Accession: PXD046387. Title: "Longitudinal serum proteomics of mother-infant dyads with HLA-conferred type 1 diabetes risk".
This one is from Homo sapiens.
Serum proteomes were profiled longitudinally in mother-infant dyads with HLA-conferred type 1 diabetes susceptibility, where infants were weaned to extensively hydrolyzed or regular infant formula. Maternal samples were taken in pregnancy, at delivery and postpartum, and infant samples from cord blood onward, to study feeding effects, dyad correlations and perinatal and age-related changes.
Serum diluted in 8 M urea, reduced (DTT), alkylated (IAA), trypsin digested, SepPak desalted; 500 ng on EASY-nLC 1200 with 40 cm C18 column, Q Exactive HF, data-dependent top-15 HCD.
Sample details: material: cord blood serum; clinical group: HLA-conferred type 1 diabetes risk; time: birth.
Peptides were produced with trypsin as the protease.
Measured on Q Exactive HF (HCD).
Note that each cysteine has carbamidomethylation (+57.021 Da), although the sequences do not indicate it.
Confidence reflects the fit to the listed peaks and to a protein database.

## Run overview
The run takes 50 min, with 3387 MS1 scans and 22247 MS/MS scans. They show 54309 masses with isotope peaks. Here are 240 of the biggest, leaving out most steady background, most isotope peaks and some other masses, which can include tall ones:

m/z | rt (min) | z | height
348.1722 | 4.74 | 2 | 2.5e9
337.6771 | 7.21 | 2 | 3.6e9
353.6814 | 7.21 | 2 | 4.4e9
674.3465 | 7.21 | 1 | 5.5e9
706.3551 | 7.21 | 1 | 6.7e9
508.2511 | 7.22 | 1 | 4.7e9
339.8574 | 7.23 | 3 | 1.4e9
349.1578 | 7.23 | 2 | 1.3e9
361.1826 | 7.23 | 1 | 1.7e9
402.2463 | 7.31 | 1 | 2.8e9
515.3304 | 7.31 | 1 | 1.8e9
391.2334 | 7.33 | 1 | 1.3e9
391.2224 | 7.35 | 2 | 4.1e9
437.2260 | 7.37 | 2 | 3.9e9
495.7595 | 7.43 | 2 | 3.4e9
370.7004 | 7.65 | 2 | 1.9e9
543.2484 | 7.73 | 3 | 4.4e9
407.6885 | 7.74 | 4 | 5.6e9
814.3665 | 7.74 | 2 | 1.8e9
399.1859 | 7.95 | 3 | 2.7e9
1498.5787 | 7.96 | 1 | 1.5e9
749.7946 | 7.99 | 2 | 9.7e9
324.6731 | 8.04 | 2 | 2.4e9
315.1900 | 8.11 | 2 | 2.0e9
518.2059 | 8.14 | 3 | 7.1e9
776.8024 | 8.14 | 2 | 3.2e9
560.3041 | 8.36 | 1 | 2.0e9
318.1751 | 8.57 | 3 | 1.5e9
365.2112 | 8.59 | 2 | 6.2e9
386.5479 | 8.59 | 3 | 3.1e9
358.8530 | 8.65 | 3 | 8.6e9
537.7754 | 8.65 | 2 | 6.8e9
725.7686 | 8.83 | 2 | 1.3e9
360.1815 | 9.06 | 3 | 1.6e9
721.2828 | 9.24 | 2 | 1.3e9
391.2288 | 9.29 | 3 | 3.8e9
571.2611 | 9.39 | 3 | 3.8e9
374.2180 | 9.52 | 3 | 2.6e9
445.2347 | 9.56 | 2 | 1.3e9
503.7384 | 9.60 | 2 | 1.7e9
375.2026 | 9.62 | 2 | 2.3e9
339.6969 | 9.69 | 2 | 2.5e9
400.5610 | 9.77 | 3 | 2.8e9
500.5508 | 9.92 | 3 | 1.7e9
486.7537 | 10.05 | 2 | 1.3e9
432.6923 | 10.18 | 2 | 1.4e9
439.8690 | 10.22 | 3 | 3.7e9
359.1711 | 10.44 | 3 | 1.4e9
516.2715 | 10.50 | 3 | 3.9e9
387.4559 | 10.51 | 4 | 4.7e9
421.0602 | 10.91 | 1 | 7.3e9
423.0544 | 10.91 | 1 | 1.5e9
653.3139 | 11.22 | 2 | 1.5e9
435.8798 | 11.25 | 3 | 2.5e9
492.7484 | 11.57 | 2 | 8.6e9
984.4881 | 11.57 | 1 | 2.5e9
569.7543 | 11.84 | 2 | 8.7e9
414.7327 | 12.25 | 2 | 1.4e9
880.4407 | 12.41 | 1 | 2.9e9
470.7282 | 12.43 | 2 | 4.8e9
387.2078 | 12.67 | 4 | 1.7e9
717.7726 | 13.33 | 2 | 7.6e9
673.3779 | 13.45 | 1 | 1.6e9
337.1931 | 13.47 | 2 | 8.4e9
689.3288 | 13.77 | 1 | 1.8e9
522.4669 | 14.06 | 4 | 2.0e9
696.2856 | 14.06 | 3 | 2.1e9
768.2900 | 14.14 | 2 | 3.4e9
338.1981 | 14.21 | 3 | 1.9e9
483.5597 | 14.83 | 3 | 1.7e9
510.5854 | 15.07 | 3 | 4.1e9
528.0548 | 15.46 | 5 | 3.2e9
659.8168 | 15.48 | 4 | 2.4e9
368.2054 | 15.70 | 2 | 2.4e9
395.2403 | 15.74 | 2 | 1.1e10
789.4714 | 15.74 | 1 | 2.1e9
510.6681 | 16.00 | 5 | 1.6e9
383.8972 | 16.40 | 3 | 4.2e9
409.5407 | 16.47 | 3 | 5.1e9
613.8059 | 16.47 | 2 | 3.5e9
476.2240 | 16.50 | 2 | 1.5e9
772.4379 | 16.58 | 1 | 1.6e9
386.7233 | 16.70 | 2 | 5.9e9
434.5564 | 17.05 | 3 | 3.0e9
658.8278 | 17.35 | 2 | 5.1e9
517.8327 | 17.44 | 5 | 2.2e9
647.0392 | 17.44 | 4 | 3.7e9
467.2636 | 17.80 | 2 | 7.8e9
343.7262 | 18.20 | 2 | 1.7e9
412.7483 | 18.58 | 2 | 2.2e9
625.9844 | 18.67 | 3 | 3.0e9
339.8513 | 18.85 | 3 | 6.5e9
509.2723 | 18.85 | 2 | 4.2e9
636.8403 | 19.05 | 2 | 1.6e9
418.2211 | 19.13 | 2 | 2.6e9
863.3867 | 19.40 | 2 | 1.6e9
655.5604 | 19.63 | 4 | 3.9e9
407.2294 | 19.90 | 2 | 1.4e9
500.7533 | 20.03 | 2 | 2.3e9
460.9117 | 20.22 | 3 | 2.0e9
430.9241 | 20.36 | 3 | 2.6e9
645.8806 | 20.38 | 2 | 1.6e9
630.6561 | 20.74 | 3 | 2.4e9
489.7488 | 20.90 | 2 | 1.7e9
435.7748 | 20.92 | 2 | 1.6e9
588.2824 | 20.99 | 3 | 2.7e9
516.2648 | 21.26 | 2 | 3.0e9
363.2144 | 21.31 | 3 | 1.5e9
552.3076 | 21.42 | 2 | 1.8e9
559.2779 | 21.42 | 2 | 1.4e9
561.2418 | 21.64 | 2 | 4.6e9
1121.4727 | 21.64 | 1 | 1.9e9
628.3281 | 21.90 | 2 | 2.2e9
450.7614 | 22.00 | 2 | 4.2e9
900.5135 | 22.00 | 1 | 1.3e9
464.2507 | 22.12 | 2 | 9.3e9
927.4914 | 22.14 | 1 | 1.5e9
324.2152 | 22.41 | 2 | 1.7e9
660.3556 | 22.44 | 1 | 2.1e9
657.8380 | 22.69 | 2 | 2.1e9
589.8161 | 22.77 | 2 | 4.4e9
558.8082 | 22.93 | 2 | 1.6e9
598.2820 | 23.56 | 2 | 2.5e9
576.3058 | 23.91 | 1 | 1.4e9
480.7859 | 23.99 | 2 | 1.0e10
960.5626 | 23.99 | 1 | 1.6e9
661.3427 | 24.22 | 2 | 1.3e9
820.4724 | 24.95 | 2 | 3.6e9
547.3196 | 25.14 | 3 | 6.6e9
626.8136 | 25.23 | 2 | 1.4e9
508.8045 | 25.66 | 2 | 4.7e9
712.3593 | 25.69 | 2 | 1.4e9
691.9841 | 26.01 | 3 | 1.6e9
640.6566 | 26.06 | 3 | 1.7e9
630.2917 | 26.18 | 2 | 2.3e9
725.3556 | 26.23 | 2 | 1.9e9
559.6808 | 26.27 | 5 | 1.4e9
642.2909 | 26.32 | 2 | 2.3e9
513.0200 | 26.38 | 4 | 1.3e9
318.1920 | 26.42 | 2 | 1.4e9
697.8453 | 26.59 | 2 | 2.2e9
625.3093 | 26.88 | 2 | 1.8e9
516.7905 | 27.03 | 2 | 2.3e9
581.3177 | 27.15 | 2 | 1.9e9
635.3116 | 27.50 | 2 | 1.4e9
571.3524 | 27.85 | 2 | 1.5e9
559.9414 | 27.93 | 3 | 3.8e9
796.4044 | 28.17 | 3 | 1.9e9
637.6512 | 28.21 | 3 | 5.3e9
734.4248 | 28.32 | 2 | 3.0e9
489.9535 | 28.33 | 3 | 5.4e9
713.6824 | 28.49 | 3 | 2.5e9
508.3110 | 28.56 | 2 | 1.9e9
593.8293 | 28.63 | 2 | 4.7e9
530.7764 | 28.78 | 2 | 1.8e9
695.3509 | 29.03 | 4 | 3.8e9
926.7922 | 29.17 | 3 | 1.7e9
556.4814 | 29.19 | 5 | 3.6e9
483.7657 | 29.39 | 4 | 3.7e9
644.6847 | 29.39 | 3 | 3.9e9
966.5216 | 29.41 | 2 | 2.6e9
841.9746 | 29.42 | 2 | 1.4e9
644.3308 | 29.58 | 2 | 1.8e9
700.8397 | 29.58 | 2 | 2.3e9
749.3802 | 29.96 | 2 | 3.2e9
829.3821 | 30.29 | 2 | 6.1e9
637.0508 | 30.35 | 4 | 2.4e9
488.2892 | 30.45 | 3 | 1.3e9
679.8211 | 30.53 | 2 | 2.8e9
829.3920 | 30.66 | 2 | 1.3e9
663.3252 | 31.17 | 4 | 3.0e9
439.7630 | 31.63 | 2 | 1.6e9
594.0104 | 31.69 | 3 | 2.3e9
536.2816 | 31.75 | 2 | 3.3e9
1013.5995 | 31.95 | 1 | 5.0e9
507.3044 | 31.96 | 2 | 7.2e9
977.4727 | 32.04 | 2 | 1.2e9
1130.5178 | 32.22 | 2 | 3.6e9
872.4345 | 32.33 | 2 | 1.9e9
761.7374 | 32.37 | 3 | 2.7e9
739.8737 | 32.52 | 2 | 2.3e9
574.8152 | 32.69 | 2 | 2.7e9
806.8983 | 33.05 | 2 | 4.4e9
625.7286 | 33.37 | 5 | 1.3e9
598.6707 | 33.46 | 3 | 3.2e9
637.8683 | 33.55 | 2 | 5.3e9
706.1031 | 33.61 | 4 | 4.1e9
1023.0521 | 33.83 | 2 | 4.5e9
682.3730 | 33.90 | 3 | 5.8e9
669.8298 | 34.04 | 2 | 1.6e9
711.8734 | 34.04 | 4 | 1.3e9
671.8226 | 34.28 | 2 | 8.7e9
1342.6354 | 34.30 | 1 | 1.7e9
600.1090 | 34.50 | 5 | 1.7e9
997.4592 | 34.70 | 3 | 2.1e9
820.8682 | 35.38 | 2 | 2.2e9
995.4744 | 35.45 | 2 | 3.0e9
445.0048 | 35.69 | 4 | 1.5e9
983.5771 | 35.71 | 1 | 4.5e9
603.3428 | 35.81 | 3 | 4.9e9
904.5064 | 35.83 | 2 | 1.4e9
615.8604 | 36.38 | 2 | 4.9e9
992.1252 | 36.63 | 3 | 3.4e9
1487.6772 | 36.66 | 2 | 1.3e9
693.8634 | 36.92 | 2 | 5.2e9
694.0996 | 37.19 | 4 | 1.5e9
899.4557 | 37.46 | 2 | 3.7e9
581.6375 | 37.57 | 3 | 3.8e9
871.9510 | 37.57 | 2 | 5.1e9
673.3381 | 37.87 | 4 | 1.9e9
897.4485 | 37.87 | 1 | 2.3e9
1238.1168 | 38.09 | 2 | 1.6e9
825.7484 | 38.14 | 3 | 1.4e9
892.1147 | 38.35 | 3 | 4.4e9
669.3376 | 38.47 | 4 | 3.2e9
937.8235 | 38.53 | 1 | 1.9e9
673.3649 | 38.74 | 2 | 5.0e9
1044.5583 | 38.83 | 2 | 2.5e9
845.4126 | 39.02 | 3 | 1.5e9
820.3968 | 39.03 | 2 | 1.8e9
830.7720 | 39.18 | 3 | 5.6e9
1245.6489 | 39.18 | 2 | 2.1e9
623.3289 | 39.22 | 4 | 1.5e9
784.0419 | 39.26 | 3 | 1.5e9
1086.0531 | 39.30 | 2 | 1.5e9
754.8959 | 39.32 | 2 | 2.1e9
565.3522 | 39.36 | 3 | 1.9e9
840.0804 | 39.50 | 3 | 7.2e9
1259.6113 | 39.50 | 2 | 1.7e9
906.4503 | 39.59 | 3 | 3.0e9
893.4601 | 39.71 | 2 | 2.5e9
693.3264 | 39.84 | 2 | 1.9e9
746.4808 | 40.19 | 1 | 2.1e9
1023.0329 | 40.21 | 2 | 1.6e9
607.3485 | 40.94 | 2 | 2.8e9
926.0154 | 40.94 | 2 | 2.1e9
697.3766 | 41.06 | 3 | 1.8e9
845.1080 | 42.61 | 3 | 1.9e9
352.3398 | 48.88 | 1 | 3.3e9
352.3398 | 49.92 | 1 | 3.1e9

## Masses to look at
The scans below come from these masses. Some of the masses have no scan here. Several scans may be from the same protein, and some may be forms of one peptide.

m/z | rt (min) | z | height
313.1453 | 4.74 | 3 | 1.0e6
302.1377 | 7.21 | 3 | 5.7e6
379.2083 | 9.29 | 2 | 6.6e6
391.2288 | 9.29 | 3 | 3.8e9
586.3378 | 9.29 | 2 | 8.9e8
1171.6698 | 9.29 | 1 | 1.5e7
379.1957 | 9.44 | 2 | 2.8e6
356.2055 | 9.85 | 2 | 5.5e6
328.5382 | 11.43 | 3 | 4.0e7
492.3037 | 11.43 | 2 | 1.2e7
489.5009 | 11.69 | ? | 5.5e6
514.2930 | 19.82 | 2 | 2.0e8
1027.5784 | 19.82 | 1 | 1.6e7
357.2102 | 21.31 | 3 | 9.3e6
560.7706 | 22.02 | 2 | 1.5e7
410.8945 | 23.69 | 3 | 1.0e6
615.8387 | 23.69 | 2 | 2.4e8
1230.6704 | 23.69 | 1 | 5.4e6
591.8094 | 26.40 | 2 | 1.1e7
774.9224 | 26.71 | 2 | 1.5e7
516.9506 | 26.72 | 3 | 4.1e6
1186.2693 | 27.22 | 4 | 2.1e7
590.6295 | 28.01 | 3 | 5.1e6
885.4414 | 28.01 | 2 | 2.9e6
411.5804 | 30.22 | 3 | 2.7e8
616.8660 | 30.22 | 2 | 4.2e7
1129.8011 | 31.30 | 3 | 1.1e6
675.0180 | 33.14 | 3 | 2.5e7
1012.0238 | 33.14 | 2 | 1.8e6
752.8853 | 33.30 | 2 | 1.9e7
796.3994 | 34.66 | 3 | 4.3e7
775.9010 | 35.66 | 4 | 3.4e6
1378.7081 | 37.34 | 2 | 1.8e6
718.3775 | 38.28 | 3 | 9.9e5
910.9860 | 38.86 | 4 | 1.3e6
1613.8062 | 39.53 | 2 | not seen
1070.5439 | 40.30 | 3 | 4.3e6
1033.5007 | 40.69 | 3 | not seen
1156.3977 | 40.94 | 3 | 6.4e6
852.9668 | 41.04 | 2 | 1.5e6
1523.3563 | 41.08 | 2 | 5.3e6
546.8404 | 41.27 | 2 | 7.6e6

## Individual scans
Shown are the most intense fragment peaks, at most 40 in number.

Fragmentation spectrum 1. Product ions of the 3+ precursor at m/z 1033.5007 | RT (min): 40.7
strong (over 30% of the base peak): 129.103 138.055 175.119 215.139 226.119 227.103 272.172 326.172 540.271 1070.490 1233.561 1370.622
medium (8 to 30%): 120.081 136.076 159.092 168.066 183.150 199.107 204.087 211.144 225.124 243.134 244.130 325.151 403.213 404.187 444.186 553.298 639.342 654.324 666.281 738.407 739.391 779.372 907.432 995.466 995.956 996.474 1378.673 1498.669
Peak assignments: 326.172 b3-H2O; 215.139 a2; 175.119 y1; 272.172 y2; 540.271 y4; 639.342 y5; 403.213 y3; 243.134 b2; 159.092 imm(W); 444.186 int. QEW; 738.407 y6; 225.124 b2-H2O
Best candidate: ELTPEVLQEWLDELEEM[Dioxidation]MLVVHMPR
ID confidence: 15%
Also possible: ELTPEVLQEWLDELEEMM[Dioxidation]LVVHMPR 15%; ELTPEVLQEW[Dioxidation]LDELEEMMLVVHMPR 10%
The peaks do not settle the modification site.
Source protein: Antithrombin-III (SERPINC1, P01008), if the peptide is right

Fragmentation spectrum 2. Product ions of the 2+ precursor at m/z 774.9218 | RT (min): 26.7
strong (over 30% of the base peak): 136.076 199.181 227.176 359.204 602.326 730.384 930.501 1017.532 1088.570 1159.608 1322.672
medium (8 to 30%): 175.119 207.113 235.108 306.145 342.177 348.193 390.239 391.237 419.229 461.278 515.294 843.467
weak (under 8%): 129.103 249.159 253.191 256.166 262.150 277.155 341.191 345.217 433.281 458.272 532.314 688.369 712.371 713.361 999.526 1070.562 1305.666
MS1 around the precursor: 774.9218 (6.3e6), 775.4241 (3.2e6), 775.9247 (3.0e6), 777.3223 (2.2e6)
Peak assignments: 359.204 y3; 199.181 a2; 1017.532 y10; 1088.570 y11; 1322.672 y13; 227.176 b2; 1159.608 y12; 136.076 imm(Y); 930.501 y9; 730.384 y7; 602.326 y6; 235.108 int. YA; 843.467 y8; 390.239 b3; 306.145 int. YAA; 515.294 y5; 175.119 y1; 207.113 int. YA-CO; 342.177 y3-NH3; 419.229 int. IYAA; 348.193 int. IYA; 461.278 b4; 458.272 y4; 713.361 y7-NH3; 277.155 int. IY; 1070.562 y11-H2O; 341.191 y3-H2O; 433.281 a4; 532.314 b5; 999.526 y10-H2O; 249.159 int. IY-CO; 712.371 y7-H2O; 688.369 b7-H2O; 262.150 y2
Best candidate: LIYAASSLQSGVPSR
ID confidence: 99%
Source protein: Immunoglobulin kappa variable 1D-12 (IGKV1D-12, P01611) (or a close relative)

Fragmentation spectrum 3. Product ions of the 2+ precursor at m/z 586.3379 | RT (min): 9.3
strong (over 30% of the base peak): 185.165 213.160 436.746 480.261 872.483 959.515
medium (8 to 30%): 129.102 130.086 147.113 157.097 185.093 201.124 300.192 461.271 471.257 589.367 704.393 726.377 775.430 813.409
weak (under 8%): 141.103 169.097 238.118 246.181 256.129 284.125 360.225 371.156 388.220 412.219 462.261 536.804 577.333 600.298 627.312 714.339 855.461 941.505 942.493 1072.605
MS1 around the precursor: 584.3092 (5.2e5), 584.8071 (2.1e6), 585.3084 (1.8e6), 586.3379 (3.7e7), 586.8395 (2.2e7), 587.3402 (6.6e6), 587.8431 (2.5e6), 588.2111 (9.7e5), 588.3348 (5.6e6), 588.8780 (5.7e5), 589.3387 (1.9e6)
Peak assignments: 185.165 a2; 436.746 y8 2+; 213.160 b2; 872.483 y8; 959.515 y9; 480.261 y9 2+; 775.430 y7; 704.393 y6; 300.192 b3; 471.257 y9-H2O 2+; 589.367 y5; 147.113 y1; 461.271 y4; 201.124 int. LS; 185.093 int. SP; 129.102 y1-H2O; 157.097 int. SP-CO; 130.086 y1-NH3; 412.219 int. PADK; 371.156 int. SPAD; 284.125 int. PAD; 238.118 int. SPA-H2O; 388.220 y7 2+; 536.804 y10 2+; 942.493 y9-NH3; 360.225 y3; 1072.605 y10; 169.097 int. PA; 855.461 y8-NH3; 246.181 y2; 941.505 y9-H2O; 141.103 int. PA-CO; 627.312 int. PADKTN; 577.333 precursor-H2O 2+; 256.129 int. SPA
Best candidate: VLSPADKTNVK
ID confidence: 99%
Source protein: Hemoglobin subunit alpha (HBA1, P69905) (or a close relative)

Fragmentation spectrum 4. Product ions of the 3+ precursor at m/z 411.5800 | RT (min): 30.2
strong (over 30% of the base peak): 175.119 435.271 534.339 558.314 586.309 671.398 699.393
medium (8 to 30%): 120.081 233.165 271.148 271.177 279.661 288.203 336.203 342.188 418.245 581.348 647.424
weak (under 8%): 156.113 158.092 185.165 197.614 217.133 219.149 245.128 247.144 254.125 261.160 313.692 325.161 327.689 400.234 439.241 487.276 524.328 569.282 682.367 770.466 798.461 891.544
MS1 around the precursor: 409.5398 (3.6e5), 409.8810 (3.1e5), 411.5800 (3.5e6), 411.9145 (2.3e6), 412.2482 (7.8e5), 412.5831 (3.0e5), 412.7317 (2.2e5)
Peak assignments: 435.271 y3; 534.339 y4; 586.309 b5; 699.393 b6; 671.398 a6; 175.119 y1; 558.314 a5; 288.203 y2; 120.081 imm(F); 342.188 b3; 233.165 int. FL-CO; 647.424 y5; 271.177 y2-NH3; 418.245 y3-NH3; 581.348 y9 2+; 247.144 int. VF; 219.149 int. VF-CO; 158.092 a2; 217.133 int. PF-CO; 261.160 int. FL; 569.282 b5-NH3; 891.544 y7; 770.466 a7; 245.128 int. PF; 524.328 y8 2+; 325.161 b3-NH3; 798.461 b7; 682.367 b6-NH3; 439.241 b4
Best candidate: ANRPFLVFIR
ID confidence: 99%
Source protein: Antithrombin-III (SERPINC1, P01008)

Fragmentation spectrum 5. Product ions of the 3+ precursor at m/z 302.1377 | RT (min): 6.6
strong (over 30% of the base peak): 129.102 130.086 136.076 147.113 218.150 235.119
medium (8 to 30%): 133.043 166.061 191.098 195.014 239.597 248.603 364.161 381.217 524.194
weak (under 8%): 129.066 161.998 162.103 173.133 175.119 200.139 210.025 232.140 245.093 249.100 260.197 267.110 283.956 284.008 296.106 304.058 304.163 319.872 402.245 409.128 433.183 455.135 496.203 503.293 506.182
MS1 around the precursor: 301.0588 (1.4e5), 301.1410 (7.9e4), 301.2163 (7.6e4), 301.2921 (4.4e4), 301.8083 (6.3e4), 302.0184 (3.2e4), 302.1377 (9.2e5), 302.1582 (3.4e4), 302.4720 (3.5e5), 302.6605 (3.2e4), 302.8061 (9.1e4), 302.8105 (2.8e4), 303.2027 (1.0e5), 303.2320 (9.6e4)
Peak assignments: nothing assigned
Best candidate: none found

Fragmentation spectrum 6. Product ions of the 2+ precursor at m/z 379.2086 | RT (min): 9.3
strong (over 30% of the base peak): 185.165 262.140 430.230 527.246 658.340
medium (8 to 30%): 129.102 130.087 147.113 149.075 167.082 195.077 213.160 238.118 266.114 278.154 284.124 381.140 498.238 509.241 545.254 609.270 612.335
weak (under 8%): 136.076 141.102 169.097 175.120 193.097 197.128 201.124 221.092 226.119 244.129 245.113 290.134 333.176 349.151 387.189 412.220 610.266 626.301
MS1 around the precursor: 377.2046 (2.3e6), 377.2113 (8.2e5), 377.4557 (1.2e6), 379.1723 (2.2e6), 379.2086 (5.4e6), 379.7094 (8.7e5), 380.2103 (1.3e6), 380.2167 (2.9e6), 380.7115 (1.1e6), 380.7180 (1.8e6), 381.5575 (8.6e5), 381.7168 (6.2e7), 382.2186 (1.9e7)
Compared with scan 3, this peptide measures about 414.26 Da lighter. Recurring here: that scan's b2 and y1. Moved by the same mass: scan 3's y9 to 545.254 (y5 here), y10 to 658.340 (y6 here).
Peak assignments: 527.246 y5-H2O; 185.165 a2; 430.230 y4; 262.140 y2; 658.340 y6; 129.102 y1-H2O; 147.113 y1; 284.124 int. S[Formyl]PA; 213.160 b2; 130.087 y1-NH3; 266.114 int. S[Formyl]PA-H2O; 545.254 y5; 333.176 y3; 244.129 y2-H2O; 412.220 y4-H2O; 169.097 int. PA; 245.113 y2-NH3; 141.102 int. PA-CO
Best candidate: VLS[Formyl]PADK
ID confidence: 90%
Source protein: Hemoglobin subunit alpha (HBA1, P69905) (or a close relative)

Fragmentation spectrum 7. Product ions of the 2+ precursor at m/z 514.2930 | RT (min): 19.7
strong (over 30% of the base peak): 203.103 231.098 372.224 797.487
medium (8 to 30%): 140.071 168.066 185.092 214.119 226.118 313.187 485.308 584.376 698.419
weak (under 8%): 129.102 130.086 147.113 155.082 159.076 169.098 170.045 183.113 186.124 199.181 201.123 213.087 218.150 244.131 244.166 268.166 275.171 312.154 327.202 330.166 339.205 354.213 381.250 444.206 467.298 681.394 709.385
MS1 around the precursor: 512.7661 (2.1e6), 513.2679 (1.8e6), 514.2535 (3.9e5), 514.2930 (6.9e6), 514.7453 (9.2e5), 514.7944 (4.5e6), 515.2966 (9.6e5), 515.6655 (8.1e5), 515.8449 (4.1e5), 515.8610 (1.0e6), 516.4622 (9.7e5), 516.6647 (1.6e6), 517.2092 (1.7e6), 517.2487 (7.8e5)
Peak assignments: 372.224 y4; 203.103 a2; 231.098 b2; 797.487 y8; 698.419 y7; 485.308 y5; 214.119 int. VN; 313.187 int. VNV; 584.376 y6; 226.118 int. PGA; 354.213 y4-H2O; 275.171 y3; 186.124 int. VN-CO; 218.150 y2; 330.166 b3; 327.202 int. NVL; 147.113 y1; 129.102 y1-H2O; 201.123 y2-NH3; 213.087 b2-H2O; 155.082 int. PG; 681.394 y7-NH3; 444.206 b4; 312.154 b3-H2O; 339.205 int. LPGA; 130.086 y1-NH3; 268.166 int. LPG
Best candidate: TEVNVLPGAK
ID confidence: 99%
Source protein: Inter-alpha-trypsin inhibitor heavy chain H2 (ITIH2, P19823)

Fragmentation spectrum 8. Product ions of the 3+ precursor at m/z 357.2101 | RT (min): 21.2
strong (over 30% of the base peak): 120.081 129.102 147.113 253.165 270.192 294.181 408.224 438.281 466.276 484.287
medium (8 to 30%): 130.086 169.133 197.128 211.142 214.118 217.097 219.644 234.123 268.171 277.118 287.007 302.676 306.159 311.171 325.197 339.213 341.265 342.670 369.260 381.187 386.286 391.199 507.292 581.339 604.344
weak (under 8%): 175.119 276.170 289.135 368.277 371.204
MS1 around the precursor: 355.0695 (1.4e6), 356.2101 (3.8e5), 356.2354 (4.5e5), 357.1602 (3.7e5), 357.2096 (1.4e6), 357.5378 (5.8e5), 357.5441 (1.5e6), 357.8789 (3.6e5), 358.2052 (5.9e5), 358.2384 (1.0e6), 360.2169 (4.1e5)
Peak assignments: 253.165 b2-NH3; 438.281 a4; 466.276 b4; 270.192 b2; 129.102 y1-H2O; 294.181 y2; 120.081 imm(F); 147.113 y1; 408.224 y3; 369.260 b3; 391.199 y3-NH3; 604.344 y5; 507.292 y4; 130.086 y1-NH3; 311.171 int. PVN; 341.265 a3; 169.133 int. PV-CO; 214.118 int. VN; 197.128 int. PV; 302.676 y5 2+; 342.670 y6-NH3 2+; 276.170 y2-H2O
Best candidate: LRVD[Dehydrated]PVNFK
ID confidence: 90%
Source protein: Hemoglobin subunit alpha (HBA1, P69905) (or a close relative)

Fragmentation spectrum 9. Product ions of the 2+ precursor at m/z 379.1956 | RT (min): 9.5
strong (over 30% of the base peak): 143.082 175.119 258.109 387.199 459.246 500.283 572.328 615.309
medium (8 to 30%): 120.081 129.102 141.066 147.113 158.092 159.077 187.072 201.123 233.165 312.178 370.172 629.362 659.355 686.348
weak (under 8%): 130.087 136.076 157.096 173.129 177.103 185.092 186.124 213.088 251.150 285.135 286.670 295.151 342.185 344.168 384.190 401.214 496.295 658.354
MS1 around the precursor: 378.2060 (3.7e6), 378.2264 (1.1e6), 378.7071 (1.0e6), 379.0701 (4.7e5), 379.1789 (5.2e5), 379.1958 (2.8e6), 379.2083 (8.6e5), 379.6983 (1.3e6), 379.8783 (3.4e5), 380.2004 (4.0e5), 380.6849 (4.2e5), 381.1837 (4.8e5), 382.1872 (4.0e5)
Peak assignments: 175.119 y1; 387.199 y3; 615.309 y5; 500.283 y4; 258.109 b3; 143.082 b2; 159.077 int. AD-CO; 187.072 int. AD; 370.172 y3-NH3; 158.092 y1-NH3; 686.348 y6; 185.092 int. PD-CO; 213.088 int. PD
Best candidate: AADLPDR
ID confidence: 99%
Source protein: Sodium- and chloride-dependent GABA transporter 1 (SLC6A1, P30531)

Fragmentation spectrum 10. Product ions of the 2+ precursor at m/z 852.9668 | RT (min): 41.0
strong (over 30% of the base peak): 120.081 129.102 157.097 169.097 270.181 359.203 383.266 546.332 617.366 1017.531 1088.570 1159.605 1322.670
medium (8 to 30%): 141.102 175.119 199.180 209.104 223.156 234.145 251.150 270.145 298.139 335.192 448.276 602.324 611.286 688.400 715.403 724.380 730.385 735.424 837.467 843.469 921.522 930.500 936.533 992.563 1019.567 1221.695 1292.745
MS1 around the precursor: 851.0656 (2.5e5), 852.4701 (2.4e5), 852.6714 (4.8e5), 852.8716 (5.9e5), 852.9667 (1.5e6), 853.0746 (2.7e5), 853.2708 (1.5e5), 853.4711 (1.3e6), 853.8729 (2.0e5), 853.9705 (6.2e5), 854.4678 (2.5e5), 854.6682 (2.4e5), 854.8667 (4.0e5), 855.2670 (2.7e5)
Against scan 2, the neutral mass is about 156.09 Da heavier. The peaks in common include that scan's y6, y7, y8, y9, y10, y11, y12 and y13. Shifted by that mass: scan 2's b2 to 383.266 (b3 here), b3 to 546.332 (b4 here), b4 to 617.366 (b5 here), b5 to 688.400 (b6 here).
Peak assignments: 270.181 b2; 359.203 y3; 383.266 b3; 1322.670 y13; 129.102 a1; 617.366 b5; 1088.570 y11; 1017.531 y10; 1159.605 y12; 546.332 b4; 157.097 b1; 930.500 y9; 602.324 y6; 688.400 b6; 730.385 y7; 843.469 y8; 175.119 y1
Best candidate: [Carbamyl]-LLIYAASSLQSGVPSR
ID confidence: 90%
Source protein: Immunoglobulin kappa variable 1D-12 (IGKV1D-12, P01611) (or a close relative)

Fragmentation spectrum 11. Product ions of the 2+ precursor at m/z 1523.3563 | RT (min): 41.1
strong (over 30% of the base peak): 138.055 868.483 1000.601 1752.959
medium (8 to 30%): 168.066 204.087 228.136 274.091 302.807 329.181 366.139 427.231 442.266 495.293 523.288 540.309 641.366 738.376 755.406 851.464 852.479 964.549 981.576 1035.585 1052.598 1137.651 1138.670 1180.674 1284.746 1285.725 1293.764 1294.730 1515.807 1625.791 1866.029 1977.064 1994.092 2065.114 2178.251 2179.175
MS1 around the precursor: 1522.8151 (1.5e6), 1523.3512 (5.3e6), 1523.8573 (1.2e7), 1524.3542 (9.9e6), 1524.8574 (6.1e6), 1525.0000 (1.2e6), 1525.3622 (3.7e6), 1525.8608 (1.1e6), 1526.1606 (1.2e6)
Peak assignments: 1000.601 y9; 1752.959 y15; 868.483 b8; 851.464 b8-NH3; 2065.114 y18; 738.376 b7-NH3; 329.181 b3; 1866.029 y16; 1137.651 y10; 1052.598 b10; 2178.251 y19; 641.366 b6; 1977.064 y17-NH3; 981.576 b9; 442.266 b4; 964.549 b9-NH3; 228.136 int. LN; 1284.746 y11; 1994.092 y17; 755.406 b7; 427.231 int. NLAQ; 1180.674 b11; 1293.764 b12; 495.293 b5-H2O; 1035.585 b10-NH3
Best candidate: TLNLAQNLLAQLPEELFHPLTSLQTLK
ID confidence: 90%
Source protein: Carboxypeptidase N subunit 2 (CPN2, P22792)

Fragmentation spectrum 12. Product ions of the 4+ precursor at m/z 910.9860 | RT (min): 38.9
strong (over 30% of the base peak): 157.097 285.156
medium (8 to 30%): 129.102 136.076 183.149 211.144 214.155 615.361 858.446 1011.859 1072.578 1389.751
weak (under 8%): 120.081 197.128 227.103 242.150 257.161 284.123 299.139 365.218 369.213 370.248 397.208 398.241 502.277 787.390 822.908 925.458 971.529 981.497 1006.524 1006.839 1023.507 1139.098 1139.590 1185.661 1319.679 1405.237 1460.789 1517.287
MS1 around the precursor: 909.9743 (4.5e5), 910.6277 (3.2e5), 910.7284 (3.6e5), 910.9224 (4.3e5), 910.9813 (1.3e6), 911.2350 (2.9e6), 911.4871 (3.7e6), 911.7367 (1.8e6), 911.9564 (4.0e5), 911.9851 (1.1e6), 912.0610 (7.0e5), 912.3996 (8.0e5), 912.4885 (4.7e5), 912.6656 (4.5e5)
Peak assignments: 285.156 b3; 157.097 b2; 129.102 a2; 183.149 int. IP-CO; 1011.859 y28 3+; 211.144 int. IP; 1389.751 y13; 858.446 y8; 1072.578 y10; 214.155 int. QI-CO; 615.361 y5; 365.218 y3; 398.241 b4; 1460.789 y14; 1185.661 y11; 1139.590 y21 2+ 13C; 1517.287 y28 2+; 284.123 int. PEG; 971.529 y9; 397.208 int. LPEG; 502.277 y4; 242.150 int. QI; 227.103 int. PE; 257.161 a3; 120.081 imm(F); 370.248 a4; 1139.098 y21 2+
Best candidate: GVQIPLPEGINFVHEVVTNHAGFLTIGADLHFAK
ID confidence: 90%
Source protein: Phospholipid transfer protein (PLTP, P55058)

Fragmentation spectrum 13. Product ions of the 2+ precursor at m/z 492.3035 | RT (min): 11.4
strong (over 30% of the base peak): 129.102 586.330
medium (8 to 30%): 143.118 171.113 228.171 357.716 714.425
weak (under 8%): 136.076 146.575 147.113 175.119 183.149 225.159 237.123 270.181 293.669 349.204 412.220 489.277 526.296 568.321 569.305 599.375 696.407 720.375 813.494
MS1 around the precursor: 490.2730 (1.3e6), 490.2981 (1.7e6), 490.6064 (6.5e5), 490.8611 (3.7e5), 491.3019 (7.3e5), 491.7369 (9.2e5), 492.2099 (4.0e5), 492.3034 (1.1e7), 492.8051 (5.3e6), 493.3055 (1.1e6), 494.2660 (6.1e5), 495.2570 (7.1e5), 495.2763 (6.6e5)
Peak assignments: 586.330 y6; 714.425 y7; 171.113 b2; 228.171 int. VK; 143.118 a2; 357.716 y7 2+; 813.494 y8; 293.669 y6 2+; 489.277 y5; 175.119 y1; 569.305 y6-NH3; 270.181 b3; 349.204 y7-NH3 2+; 568.321 y6-H2O; 696.407 b8; 412.220 int. PGGSL
Best candidate: GLVKPGGSLR
ID confidence: 99%
Source protein: Immunoglobulin heavy variable 3-15 (IGHV3-15, A0A0B4J1V0) (or a close relative)

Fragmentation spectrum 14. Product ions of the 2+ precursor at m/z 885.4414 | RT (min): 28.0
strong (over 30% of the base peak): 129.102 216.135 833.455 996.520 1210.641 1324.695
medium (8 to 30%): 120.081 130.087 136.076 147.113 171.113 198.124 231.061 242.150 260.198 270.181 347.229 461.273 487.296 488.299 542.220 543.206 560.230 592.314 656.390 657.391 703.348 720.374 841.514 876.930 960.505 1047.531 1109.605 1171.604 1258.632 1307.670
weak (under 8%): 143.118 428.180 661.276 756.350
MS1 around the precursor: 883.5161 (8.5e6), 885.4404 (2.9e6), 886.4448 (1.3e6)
Peak assignments: 129.102 y1-H2O; 996.520 y8; 1210.641 y10; 216.135 int. SK; 833.455 y7; 1324.695 y11; 592.314 y5; 1109.605 y9; 720.374 y6; 461.273 y4; 147.113 y1; 198.124 int. SK-H2O; 347.229 y3; 703.348 y6-NH3; 231.061 b2; 560.230 b5; 130.087 y1-NH3; 136.076 imm(Y); 543.206 b5-NH3; 1307.670 y11-NH3; 542.220 b5-H2O; 876.930 precursor-NH3 2+; 242.150 int. LQ; 260.198 y2; 661.276 b6; 756.350 b7-H2O; 428.180 b4-H2O
Best candidate: DDSKNTLYLQMNSLK
ID confidence: 99%
Source protein: Immunoglobulin heavy variable 3-15 (IGHV3-15, A0A0B4J1V0)

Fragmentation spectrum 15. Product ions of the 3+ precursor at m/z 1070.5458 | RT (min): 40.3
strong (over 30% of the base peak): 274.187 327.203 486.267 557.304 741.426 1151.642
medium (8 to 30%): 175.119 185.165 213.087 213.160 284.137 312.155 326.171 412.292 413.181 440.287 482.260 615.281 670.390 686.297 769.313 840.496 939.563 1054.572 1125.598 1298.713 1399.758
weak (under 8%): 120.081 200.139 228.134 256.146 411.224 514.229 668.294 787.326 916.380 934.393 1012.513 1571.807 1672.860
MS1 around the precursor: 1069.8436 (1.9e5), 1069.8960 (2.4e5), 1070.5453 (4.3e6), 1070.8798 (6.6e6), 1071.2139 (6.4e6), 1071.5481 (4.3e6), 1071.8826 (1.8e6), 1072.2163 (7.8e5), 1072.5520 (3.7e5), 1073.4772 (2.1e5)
Peak assignments: 1151.642 y11; 274.187 y2; 557.304 y5; 327.203 b3; 741.426 y7; 486.267 y4; 840.496 y8; 312.155 int. PDV; 213.087 int. PD; 670.390 y6; 413.181 int. PWE; 1125.598 b11; 326.171 int. PLD; 1298.713 y12; 939.563 y9; 284.137 int. PW; 213.160 b2; 440.287 b4; 185.165 a2; 175.119 y1; 615.281 int. PLDSMA; 1399.758 y13; 482.260 int. PDVVA; 412.292 a4; 256.146 int. PW-CO; 514.229 int. PWET; 228.134 int. IN; 120.081 imm(F); 200.139 int. IN-CO; 1571.807 y15; 411.224 int. PDVV; 1672.860 y16
Best candidate: VINLPLDSMAAPWETGDTFPDVVAIAPDVR
ID confidence: 99%
Source protein: N-acetylmuramoyl-L-alanine amidase (PGLYRP2, Q96PD5)

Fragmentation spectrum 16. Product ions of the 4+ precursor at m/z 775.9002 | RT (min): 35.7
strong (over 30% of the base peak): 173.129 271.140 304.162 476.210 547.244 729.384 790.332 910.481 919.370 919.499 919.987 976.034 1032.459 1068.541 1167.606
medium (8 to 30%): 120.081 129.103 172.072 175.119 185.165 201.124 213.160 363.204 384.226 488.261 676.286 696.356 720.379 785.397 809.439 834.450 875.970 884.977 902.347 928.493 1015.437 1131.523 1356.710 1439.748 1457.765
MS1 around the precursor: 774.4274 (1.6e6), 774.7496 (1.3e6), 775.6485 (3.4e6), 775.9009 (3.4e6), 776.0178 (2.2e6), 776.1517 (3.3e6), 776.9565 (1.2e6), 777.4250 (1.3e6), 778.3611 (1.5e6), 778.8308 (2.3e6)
Peak assignments: nothing assigned
Best candidate: none found

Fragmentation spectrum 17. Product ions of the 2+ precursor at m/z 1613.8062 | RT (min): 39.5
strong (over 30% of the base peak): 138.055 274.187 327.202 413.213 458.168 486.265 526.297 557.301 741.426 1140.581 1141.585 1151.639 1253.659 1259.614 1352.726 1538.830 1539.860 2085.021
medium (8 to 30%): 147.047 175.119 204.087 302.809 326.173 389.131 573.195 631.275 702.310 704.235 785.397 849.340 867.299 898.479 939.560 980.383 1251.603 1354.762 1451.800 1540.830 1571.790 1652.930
Peak assignments: 274.187 y2; 557.301 y5; 2085.021 y19; 1151.639 y11; 327.202 b3; 486.265 y4; 1141.585 b11; 741.426 y7; 175.119 y1; 939.560 y9; 631.275 int. PLDSM[Oxidation]A; 1571.790 y15
Best candidate: VINLPLDSM[Oxidation]AAPWETGDTFPDVVAIAPDVR selected as M+1
ID confidence: 85%
Also possible: VINLP[Oxidation]LDSMAAPWETGDTFPDVVAIAPDVR selected as M+1 5%
The peaks do not settle the modification site.
Source protein: N-acetylmuramoyl-L-alanine amidase (PGLYRP2, Q96PD5)

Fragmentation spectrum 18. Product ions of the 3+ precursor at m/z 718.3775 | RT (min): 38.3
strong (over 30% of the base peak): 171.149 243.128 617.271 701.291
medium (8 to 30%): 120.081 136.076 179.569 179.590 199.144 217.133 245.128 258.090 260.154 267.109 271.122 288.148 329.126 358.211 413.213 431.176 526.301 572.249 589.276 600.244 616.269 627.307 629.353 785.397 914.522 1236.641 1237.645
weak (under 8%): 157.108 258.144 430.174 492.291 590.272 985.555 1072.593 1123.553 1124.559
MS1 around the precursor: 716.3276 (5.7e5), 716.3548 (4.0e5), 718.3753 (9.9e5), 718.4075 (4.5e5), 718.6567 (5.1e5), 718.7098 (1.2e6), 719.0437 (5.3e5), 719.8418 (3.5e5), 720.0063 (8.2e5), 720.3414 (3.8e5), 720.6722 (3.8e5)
Peak assignments: 245.128 b2; 217.133 a2; 120.081 imm(F); 136.076 imm(Y); 629.353 y5; 914.522 y8; 358.211 b3; 492.291 y4; 157.108 y1-H2O; 1072.593 y10; 985.555 y9
Best candidate: PFLFAVYDQSATALHFLGR
ID confidence: 90%
Source protein: Angiotensinogen (AGT, P01019)

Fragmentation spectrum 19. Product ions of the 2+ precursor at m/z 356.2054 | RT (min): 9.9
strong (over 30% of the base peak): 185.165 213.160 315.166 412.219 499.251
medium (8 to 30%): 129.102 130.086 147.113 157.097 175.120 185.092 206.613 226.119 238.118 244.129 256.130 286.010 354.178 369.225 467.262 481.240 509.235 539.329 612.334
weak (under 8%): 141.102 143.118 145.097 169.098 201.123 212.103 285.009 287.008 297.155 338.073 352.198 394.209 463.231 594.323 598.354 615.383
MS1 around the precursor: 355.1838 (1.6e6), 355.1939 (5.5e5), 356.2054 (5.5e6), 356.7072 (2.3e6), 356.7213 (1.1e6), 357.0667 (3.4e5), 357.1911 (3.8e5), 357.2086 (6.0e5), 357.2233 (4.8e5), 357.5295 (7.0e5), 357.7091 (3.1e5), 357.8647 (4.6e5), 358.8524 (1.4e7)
Against scan 6, this peptide measures about 46.01 Da lighter. The peaks in common include that scan's b2 and y1. Moved by the same mass: scan 6's y5 to 499.251, y6 to 612.334.
Peak assignments: 185.165 a2; 412.219 y4; 499.251 y5; 213.160 b2; 315.166 y3; 481.240 y5-H2O; 612.334 y6; 157.097 int. SP-CO; 244.129 y2; 185.092 int. SP; 226.119 y2-H2O; 130.086 y1-NH3; 129.102 y1-H2O; 206.613 y4 2+; 147.113 y1; 238.118 int. SPA-H2O; 256.130 int. SPA; 594.323 y6-H2O; 394.209 y4-H2O; 169.098 int. PA; 201.123 int. LS; 141.102 int. PA-CO; 297.155 y3-H2O
Best candidate: VLSPAD[Dehydrated]K
ID confidence: 90%
Source protein: Hemoglobin subunit alpha (HBA1, P69905) (or a close relative)

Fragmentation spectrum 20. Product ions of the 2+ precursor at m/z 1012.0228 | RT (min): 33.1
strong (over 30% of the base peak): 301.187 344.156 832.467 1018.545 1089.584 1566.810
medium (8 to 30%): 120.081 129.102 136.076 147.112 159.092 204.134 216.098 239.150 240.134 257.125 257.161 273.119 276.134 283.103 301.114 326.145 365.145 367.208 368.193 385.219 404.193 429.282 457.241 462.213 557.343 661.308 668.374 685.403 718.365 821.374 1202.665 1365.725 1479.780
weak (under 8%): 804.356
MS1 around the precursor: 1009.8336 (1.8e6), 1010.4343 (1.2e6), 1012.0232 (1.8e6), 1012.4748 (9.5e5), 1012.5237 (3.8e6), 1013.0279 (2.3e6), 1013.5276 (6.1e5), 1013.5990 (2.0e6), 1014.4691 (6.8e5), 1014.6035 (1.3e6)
Peak assignments: 301.187 y3; 344.156 b4; 1089.584 y9; 1018.545 y8; 832.467 y7; 1566.810 y13; 129.102 y1-H2O; 1202.665 y10; 429.282 y4; 204.134 y2; 257.161 int. QK; 147.112 y1; 1365.725 y11; 404.193 int. FQQ; 1479.780 y12; 136.076 imm(Y); 821.374 b8; 276.134 int. FQ; 685.403 y6; 120.081 imm(F); 668.374 y6-NH3; 273.119 int. SQG; 557.343 y5; 257.125 int. QQ; 216.098 int. SQ; 365.145 int. SNY; 159.092 imm(W); 457.241 b5; 385.219 int. QQK; 326.145 b4-H2O; 462.213 int. WFQ; 804.356 b8-NH3
Best candidate: ASQGISNYLAWFQQKPGK
ID confidence: 98%
Source protein: Immunoglobulin kappa variable 1-16 (IGKV1-16, P04430)

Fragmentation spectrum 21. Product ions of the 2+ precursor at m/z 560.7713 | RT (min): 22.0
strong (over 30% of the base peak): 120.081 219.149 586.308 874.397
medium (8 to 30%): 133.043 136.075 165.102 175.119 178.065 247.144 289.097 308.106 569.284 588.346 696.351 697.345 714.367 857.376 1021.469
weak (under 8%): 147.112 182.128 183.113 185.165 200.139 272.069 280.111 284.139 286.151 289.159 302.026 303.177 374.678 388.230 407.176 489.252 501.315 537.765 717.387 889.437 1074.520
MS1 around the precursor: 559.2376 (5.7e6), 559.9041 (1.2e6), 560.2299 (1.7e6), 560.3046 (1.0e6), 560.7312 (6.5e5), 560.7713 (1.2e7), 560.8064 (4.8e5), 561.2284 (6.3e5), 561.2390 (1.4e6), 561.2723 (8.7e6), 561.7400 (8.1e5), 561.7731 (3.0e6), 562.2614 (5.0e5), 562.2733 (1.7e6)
Peak assignments: 586.308 y4; 874.397 y6; 120.081 imm(F); 219.149 a2; 714.367 y5; 175.119 y1; 133.043 imm(C(cam)); 247.144 b2; 289.097 int. CQ; 697.345 y5-NH3; 1021.469 y7; 569.284 y4-NH3; 857.376 y6-NH3; 308.106 int. FC; 407.176 b3; 489.252 y3; 303.177 y2; 284.139 int. PW; 286.151 y2-NH3; 280.111 int. FC-CO
Best candidate: VFCQPWQR
ID confidence: 99%
Source protein: Complement factor I (CFI, P05156)

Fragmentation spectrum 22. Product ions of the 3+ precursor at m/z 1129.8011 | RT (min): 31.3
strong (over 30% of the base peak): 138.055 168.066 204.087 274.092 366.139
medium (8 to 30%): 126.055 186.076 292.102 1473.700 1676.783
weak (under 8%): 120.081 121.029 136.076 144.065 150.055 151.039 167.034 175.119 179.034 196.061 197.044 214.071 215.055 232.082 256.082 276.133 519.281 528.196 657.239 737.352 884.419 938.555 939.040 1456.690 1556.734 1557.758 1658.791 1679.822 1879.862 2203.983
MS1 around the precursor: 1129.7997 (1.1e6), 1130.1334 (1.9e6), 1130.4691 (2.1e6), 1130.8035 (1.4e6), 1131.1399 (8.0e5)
Peak assignments: 138.055 oxonium HexNAc fragment; 204.087 oxonium HexNAc; 168.066 oxonium HexNAc-2H2O; 366.139 oxonium HexHexNAc; 274.092 oxonium NeuAc-H2O; 186.076 oxonium HexNAc-H2O; 1676.783 Y1; 1473.700 Y0; 292.102 oxonium NeuAc; 144.065 oxonium HexNAc fragment; 737.352 b7; 528.196 oxonium Hex2HexNAc; 120.081 imm(F); 2203.983 Y4; 519.281 y5; 1879.862 Y2; 657.239 oxonium HexHexNAcNeuAc; 884.419 y8; 276.133 b3
Best candidate: GAFISN[Glycan:HexNAc4Hex5NeuAc1]FSMTVDGK
ID confidence: 90%
Source protein: Inter-alpha-trypsin inhibitor heavy chain H2 (ITIH2, P19823)

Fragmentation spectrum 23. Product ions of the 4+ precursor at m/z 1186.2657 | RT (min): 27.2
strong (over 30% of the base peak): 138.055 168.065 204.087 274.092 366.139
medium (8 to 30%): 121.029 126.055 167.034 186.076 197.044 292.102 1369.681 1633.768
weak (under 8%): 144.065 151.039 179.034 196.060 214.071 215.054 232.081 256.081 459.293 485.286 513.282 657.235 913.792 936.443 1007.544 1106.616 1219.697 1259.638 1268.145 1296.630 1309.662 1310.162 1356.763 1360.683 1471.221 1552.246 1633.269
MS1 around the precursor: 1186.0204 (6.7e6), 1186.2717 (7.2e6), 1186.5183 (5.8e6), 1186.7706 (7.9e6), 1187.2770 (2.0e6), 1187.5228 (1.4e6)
Peak assignments: 138.055 oxonium HexNAc fragment; 204.087 oxonium HexNAc; 168.065 oxonium HexNAc-2H2O; 274.092 oxonium NeuAc-H2O; 366.139 oxonium HexHexNAc; 186.076 oxonium HexNAc-H2O; 1369.681 Y1 2+; 292.102 oxonium NeuAc; 1633.768 Y4 2+ 13C; 144.065 oxonium HexNAc fragment; 513.282 b4; 1471.221 Y2 2+; 1552.246 Y3 2+; 1268.145 Y0 2+; 1633.269 Y4 2+; 1106.616 b9; 1219.697 b10; 657.235 oxonium HexHexNAcNeuAc; 485.286 a4; 1007.544 b8; 936.443 y8; 1356.763 b11; 459.293 y4
Best candidate: VYIHPFHLVIHN[Glycan:HexNAc4Hex5NeuAc2]ESTCEQLAK selected as M+2
ID confidence: 90%
Source protein: Angiotensinogen (AGT, P01019)

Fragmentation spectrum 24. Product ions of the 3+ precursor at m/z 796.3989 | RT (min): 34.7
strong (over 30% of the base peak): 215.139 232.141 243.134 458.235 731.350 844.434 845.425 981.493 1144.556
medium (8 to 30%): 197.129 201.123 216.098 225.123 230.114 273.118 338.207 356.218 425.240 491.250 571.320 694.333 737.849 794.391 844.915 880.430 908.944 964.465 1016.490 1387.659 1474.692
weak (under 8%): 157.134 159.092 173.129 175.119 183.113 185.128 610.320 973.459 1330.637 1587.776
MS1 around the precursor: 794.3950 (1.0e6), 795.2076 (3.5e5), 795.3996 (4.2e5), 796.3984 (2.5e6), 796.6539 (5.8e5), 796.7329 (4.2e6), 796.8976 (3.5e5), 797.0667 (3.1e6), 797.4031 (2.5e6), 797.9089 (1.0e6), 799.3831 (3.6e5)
Peak assignments: 215.139 a2; 243.134 b2; 458.235 y4; 981.493 y8; 731.350 y6; 844.434 y7; 1144.556 y9; 232.141 y2; 908.944 b16 2+; 1474.692 y12; 737.849 y12 2+; 1387.659 y11; 844.915 y14 2+; 225.123 b2-H2O; 338.207 b3-H2O; 1016.490 y18 2+; 216.098 int. SQ; 201.123 int. LS; 964.465 y8-NH3; 794.391 y13 2+; 694.333 y11 2+; 491.250 y8 2+; 356.218 b3; 230.114 int. GAT; 425.240 b4-H2O; 273.118 int. SQG; 880.430 y15 2+; 1330.637 y10; 159.092 imm(W); 610.320 b6-H2O; 183.113 int. LS-H2O; 175.119 y1; 1587.776 y13; 173.129 int. LS-CO
Best candidate: ELLSQGATLSGWYHLCLPEGR
ID confidence: 99%
Source protein: Ficolin-3 (FCN3, O75636)

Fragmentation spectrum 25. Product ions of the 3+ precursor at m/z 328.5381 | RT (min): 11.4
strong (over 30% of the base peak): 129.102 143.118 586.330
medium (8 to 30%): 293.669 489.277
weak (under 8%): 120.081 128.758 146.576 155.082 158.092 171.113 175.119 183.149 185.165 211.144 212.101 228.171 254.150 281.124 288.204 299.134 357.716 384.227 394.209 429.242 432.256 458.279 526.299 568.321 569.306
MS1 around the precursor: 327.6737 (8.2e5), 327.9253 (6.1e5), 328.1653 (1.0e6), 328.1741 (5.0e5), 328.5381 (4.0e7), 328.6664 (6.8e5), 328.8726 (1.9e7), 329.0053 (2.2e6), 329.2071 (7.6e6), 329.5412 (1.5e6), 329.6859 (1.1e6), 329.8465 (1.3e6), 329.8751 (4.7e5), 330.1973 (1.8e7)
The same neutral mass as scan 13, in a different charge state and at about the same time. The peaks in common include that scan's b2, y1, y5, y6, y6 2+ and y7 2+.
Peak assignments: 586.330 y6; 143.118 a2; 293.669 y6 2+; 489.277 y5; 171.113 b2; 175.119 y1; 228.171 int. VK; 357.716 y7 2+; 432.256 y4; 569.306 y6-NH3; 568.321 y6-H2O; 288.204 y2; 299.134 int. PGGS; 155.082 int. PG; 212.101 int. PGG; 158.092 y1-NH3
Best candidate: GLVKPGGSLR
ID confidence: 99%
Source protein: Immunoglobulin heavy variable 3-15 (IGHV3-15, A0A0B4J1V0) (or a close relative)

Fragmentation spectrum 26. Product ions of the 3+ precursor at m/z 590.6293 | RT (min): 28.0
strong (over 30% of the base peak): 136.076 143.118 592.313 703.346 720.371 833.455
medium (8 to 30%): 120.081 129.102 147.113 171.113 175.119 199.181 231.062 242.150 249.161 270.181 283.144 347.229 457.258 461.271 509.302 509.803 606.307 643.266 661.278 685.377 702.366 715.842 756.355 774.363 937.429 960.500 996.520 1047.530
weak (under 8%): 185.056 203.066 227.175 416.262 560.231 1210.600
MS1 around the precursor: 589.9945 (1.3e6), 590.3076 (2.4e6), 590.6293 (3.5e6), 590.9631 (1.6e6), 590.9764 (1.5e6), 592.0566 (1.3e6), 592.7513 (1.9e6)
The same neutral mass as scan 14, in a different charge state and at about the same time. The peaks in common include that scan's b6, y1, y3, y4, y5, y6, y7 and y8.
Peak assignments: 136.076 imm(Y); 720.371 y6; 592.313 y5; 833.455 y7; 703.346 y6-NH3; 661.278 b6; 129.102 y1-H2O; 996.520 y8; 774.363 b7; 242.150 int. LQ; 147.113 y1; 643.266 b6-H2O; 937.429 b8; 461.271 y4; 347.229 y3; 702.366 y6-H2O; 756.355 b7-H2O; 231.062 b2; 203.066 a2; 560.231 b5
Best candidate: DDSKNTLYLQMNSLK
ID confidence: 99%
Source protein: Immunoglobulin heavy variable 3-15 (IGHV3-15, A0A0B4J1V0)

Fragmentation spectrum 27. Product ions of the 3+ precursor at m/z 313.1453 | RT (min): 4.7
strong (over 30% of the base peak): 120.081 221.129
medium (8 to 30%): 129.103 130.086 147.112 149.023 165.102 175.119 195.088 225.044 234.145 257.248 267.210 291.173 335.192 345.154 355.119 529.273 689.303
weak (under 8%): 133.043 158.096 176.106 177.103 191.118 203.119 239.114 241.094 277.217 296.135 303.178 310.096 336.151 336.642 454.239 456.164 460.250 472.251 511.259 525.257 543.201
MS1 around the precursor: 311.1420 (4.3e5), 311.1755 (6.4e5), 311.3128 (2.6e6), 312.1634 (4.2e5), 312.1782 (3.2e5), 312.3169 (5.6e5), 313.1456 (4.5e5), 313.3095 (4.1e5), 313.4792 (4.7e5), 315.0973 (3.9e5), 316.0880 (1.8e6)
Peak assignments: 120.081 imm(F); 221.129 a2; 129.103 y1-H2O; 689.303 y6; 529.273 y5; 130.086 y1-NH3; 147.112 y1; 335.192 y3; 195.088 int. GH; 234.145 y2; 355.119 int. CGH; 345.154 y6 2+; 296.135 int. GHT; 133.043 imm(C(cam)); 239.114 int. HT; 454.239 y4-H2O; 336.642 y6-NH3 2+; 456.164 int. CGHT; 472.251 y4; 511.259 y5-H2O; 336.151 y6-H2O 2+
Best candidate: TFCGHTSK
ID confidence: 99%
Source protein: Complement C1q subcomponent subunit C (C1QC, P02747)

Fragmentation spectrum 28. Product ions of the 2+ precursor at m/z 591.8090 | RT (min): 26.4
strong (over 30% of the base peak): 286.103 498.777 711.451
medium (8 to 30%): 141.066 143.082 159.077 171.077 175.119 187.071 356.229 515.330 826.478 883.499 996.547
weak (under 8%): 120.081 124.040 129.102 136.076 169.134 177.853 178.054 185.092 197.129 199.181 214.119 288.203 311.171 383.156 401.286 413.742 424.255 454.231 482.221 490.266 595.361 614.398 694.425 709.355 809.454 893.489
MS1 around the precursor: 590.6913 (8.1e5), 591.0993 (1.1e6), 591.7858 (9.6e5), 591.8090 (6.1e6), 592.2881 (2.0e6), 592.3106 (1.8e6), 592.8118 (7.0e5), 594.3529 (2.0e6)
Peak assignments: 711.451 y6; 286.103 int. P[Oxidation]GD; 498.777 y9 2+; 996.547 y9; 883.499 y8; 159.077 a2; 171.077 int. P[Oxidation]G; 826.478 y7; 515.330 y4; 175.119 y1; 356.229 y6 2+; 143.082 int. P[Oxidation]G-CO; 187.071 b2; 214.119 int. VN; 614.398 y5; 288.203 y2; 401.286 y3; 169.134 int. PV-CO; 809.454 y7-NH3; 383.156 int. P[Oxidation]GDP; 413.742 y7 2+; 694.425 y6-NH3; 311.171 int. PVN; 490.266 y9-NH3 2+; 424.255 int. PVNL; 482.221 int. P[Oxidation]GDPV; 197.129 int. PV
Best candidate: GEP[Oxidation]GDPVNLLR
ID confidence: 90%
Source protein: Ficolin-3 (FCN3, O75636)

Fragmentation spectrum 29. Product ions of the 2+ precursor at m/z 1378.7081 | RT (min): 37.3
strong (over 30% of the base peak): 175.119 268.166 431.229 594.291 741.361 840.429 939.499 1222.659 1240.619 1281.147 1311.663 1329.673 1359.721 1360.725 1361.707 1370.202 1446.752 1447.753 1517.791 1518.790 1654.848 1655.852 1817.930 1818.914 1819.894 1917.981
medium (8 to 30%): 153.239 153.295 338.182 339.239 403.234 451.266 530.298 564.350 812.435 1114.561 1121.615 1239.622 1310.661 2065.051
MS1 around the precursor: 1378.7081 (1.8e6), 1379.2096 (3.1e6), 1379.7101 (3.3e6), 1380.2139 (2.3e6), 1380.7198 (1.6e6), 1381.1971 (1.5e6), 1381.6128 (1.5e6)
Peak assignments: 1655.852 y14 13C; 1518.790 y13 13C; 1517.791 y13; 1447.753 y12 13C; 1446.752 y12; 1654.848 y14; 1370.202 precursor-NH3 2+; 840.429 b7; 268.166 int. PGL; 175.119 y1; 431.229 int. PGLY; 1360.725 y11 13C; 1359.721 y11; 741.361 int. PGLYYF; 594.291 int. PGLYY; 1222.659 y10; 1311.663 b11 13C; 939.499 b8; 1240.619 b10 13C; 1121.615 y9; 1239.622 b10; 564.350 y4; 1310.661 b11; 812.435 a7; 451.266 y3; 530.298 b5; 338.182 y2
Best candidate: VPGLYYFVYHASHTANLCVLLYR
ID confidence: 99%
Source protein: Complement C1q subcomponent subunit C (C1QC, P02747)

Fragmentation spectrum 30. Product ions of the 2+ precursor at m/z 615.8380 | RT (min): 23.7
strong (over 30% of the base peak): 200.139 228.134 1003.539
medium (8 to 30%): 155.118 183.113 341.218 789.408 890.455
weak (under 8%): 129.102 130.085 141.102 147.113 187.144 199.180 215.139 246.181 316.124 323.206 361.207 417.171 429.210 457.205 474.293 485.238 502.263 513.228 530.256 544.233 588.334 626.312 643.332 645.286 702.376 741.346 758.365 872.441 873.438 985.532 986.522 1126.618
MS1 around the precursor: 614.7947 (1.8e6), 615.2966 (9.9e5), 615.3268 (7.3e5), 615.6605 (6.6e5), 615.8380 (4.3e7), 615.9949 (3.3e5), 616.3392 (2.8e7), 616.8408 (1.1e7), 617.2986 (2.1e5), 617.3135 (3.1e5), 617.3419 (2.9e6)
Peak assignments: 200.139 a2; 1003.539 y9; 228.134 b2; 890.455 y8; 789.408 y7; 341.218 b3; 246.181 y2; 361.207 y3; 147.113 y1; 702.376 y6; 985.532 y9-H2O; 474.293 y4; 588.334 y5; 417.171 int. TSNN; 129.102 y1-H2O; 215.139 int. LT; 986.522 y9-NH3; 130.085 y1-NH3; 323.206 b3-H2O; 429.210 int. SNNI; 316.124 int. SNN; 457.205 int. NNID; 626.312 b6-NH3; 872.441 y8-H2O; 187.144 int. LT-CO
Best candidate: NILTSNNIDVK
ID confidence: 99%
Source protein: Apolipoprotein D (APOD, P05090)

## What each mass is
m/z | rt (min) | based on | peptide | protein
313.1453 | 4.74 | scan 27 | TFCGHTSK | C1QC
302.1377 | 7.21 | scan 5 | unknown | -
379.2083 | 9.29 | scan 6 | VLS[Formyl]PADK | HBA1 (or a close relative)
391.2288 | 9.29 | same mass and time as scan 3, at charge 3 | VLSPADKTNVK | HBA1 (or a close relative)
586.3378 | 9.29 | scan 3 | VLSPADKTNVK | HBA1 (or a close relative)
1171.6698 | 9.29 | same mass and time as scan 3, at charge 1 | VLSPADKTNVK | HBA1 (or a close relative)
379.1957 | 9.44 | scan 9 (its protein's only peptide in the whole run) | AADLPDR | SLC6A1 (rests on one peptide)
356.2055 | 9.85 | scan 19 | VLSPAD[Dehydrated]K | HBA1 (or a close relative)
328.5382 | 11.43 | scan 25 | GLVKPGGSLR | IGHV3-15 (or a close relative)
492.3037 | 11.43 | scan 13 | GLVKPGGSLR | IGHV3-15 (or a close relative)
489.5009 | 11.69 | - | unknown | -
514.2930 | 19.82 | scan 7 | TEVNVLPGAK | ITIH2
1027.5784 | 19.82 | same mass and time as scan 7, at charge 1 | TEVNVLPGAK | ITIH2
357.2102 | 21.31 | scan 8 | LRVD[Dehydrated]PVNFK | HBA1 (or a close relative)
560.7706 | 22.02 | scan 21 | VFCQPWQR | CFI
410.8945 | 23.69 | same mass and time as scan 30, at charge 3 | NILTSNNIDVK | APOD
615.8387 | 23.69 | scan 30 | NILTSNNIDVK | APOD
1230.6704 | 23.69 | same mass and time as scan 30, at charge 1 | NILTSNNIDVK | APOD
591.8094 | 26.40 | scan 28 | GEP[Oxidation]GDPVNLLR | FCN3
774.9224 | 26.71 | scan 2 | LIYAASSLQSGVPSR | IGKV1D-12 (or a close relative)
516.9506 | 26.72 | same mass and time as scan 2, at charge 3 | LIYAASSLQSGVPSR | IGKV1D-12 (or a close relative)
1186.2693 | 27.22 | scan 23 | VYIHPFHLVIHN[Glycan:HexNAc4Hex5NeuAc2]ESTCEQLAK selected as M+2 | AGT
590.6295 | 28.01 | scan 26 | DDSKNTLYLQMNSLK | IGHV3-15
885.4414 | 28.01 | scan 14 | DDSKNTLYLQMNSLK | IGHV3-15
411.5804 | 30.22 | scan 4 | ANRPFLVFIR | SERPINC1
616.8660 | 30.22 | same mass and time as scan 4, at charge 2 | ANRPFLVFIR | SERPINC1
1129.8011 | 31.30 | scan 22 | GAFISN[Glycan:HexNAc4Hex5NeuAc1]FSMTVDGK | ITIH2
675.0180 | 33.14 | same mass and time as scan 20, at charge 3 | ASQGISNYLAWFQQKPGK | IGKV1-16
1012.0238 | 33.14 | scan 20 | ASQGISNYLAWFQQKPGK | IGKV1-16
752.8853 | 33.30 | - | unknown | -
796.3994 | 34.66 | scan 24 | ELLSQGATLSGWYHLCLPEGR | FCN3
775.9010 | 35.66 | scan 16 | unknown | -
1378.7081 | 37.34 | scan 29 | VPGLYYFVYHASHTANLCVLLYR | C1QC
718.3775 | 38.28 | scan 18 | PFLFAVYDQSATALHFLGR | AGT
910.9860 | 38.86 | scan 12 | GVQIPLPEGINFVHEVVTNHAGFLTIGADLHFAK | PLTP
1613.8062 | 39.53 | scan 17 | VINLPLDSM[Oxidation]AAPWETGDTFPDVVAIAPDVR selected as M+1 (site uncertain) | PGLYRP2
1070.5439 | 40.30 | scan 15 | VINLPLDSMAAPWETGDTFPDVVAIAPDVR | PGLYRP2
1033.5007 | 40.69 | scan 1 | ELTPEVLQEWLDELEEM[Dioxidation]MLVVHMPR (only a guess) | SERPINC1, if the peptide is right
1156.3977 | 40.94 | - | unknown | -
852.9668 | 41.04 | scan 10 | [Carbamyl]-LLIYAASSLQSGVPSR | IGKV1D-12 (or a close relative)
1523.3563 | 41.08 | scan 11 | TLNLAQNLLAQLPEELFHPLTSLQTLK | CPN2
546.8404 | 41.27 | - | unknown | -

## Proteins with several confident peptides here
- Scans 2 and 10: 2 peptides of Immunoglobulin kappa variable 1D-12 (IGKV1D-12, P01611). These scans cover residues 68-83 of its 117 residues. Each could also come from a close relative.
- Scans 3, 6, 8 and 19: 3 peptides of Hemoglobin subunit alpha (HBA1, P69905). These scans cover residues 2-12 and 92-100 of its 142 residues. 1 of the peptides could also come from a close relative.
- Scans 7 and 22: 2 peptides of Inter-alpha-trypsin inhibitor heavy chain H2 (ITIH2, P19823). These scans cover residues 113-126 and 167-176 of its 946 residues.
- Scans 13, 14, 25 and 26: 2 peptides of Immunoglobulin heavy variable 3-15 (IGHV3-15, A0A0B4J1V0). These scans cover residues 29-38 and 94-108 of its 119 residues. 1 of the peptides could also come from a close relative.
- Scans 18 and 23: 2 peptides of Angiotensinogen (AGT, P01019). These scans cover residues 27-47 and 450-468 of its 476 residues.
- Scans 24 and 28: 2 peptides of Ficolin-3 (FCN3, O75636). These scans cover residues 75-85 and 95-115 of its 299 residues.
- Scans 27 and 29: 2 peptides of Complement C1q subcomponent subunit C (C1QC, P02747). These scans cover residues 162-184 and 191-198 of its 245 residues.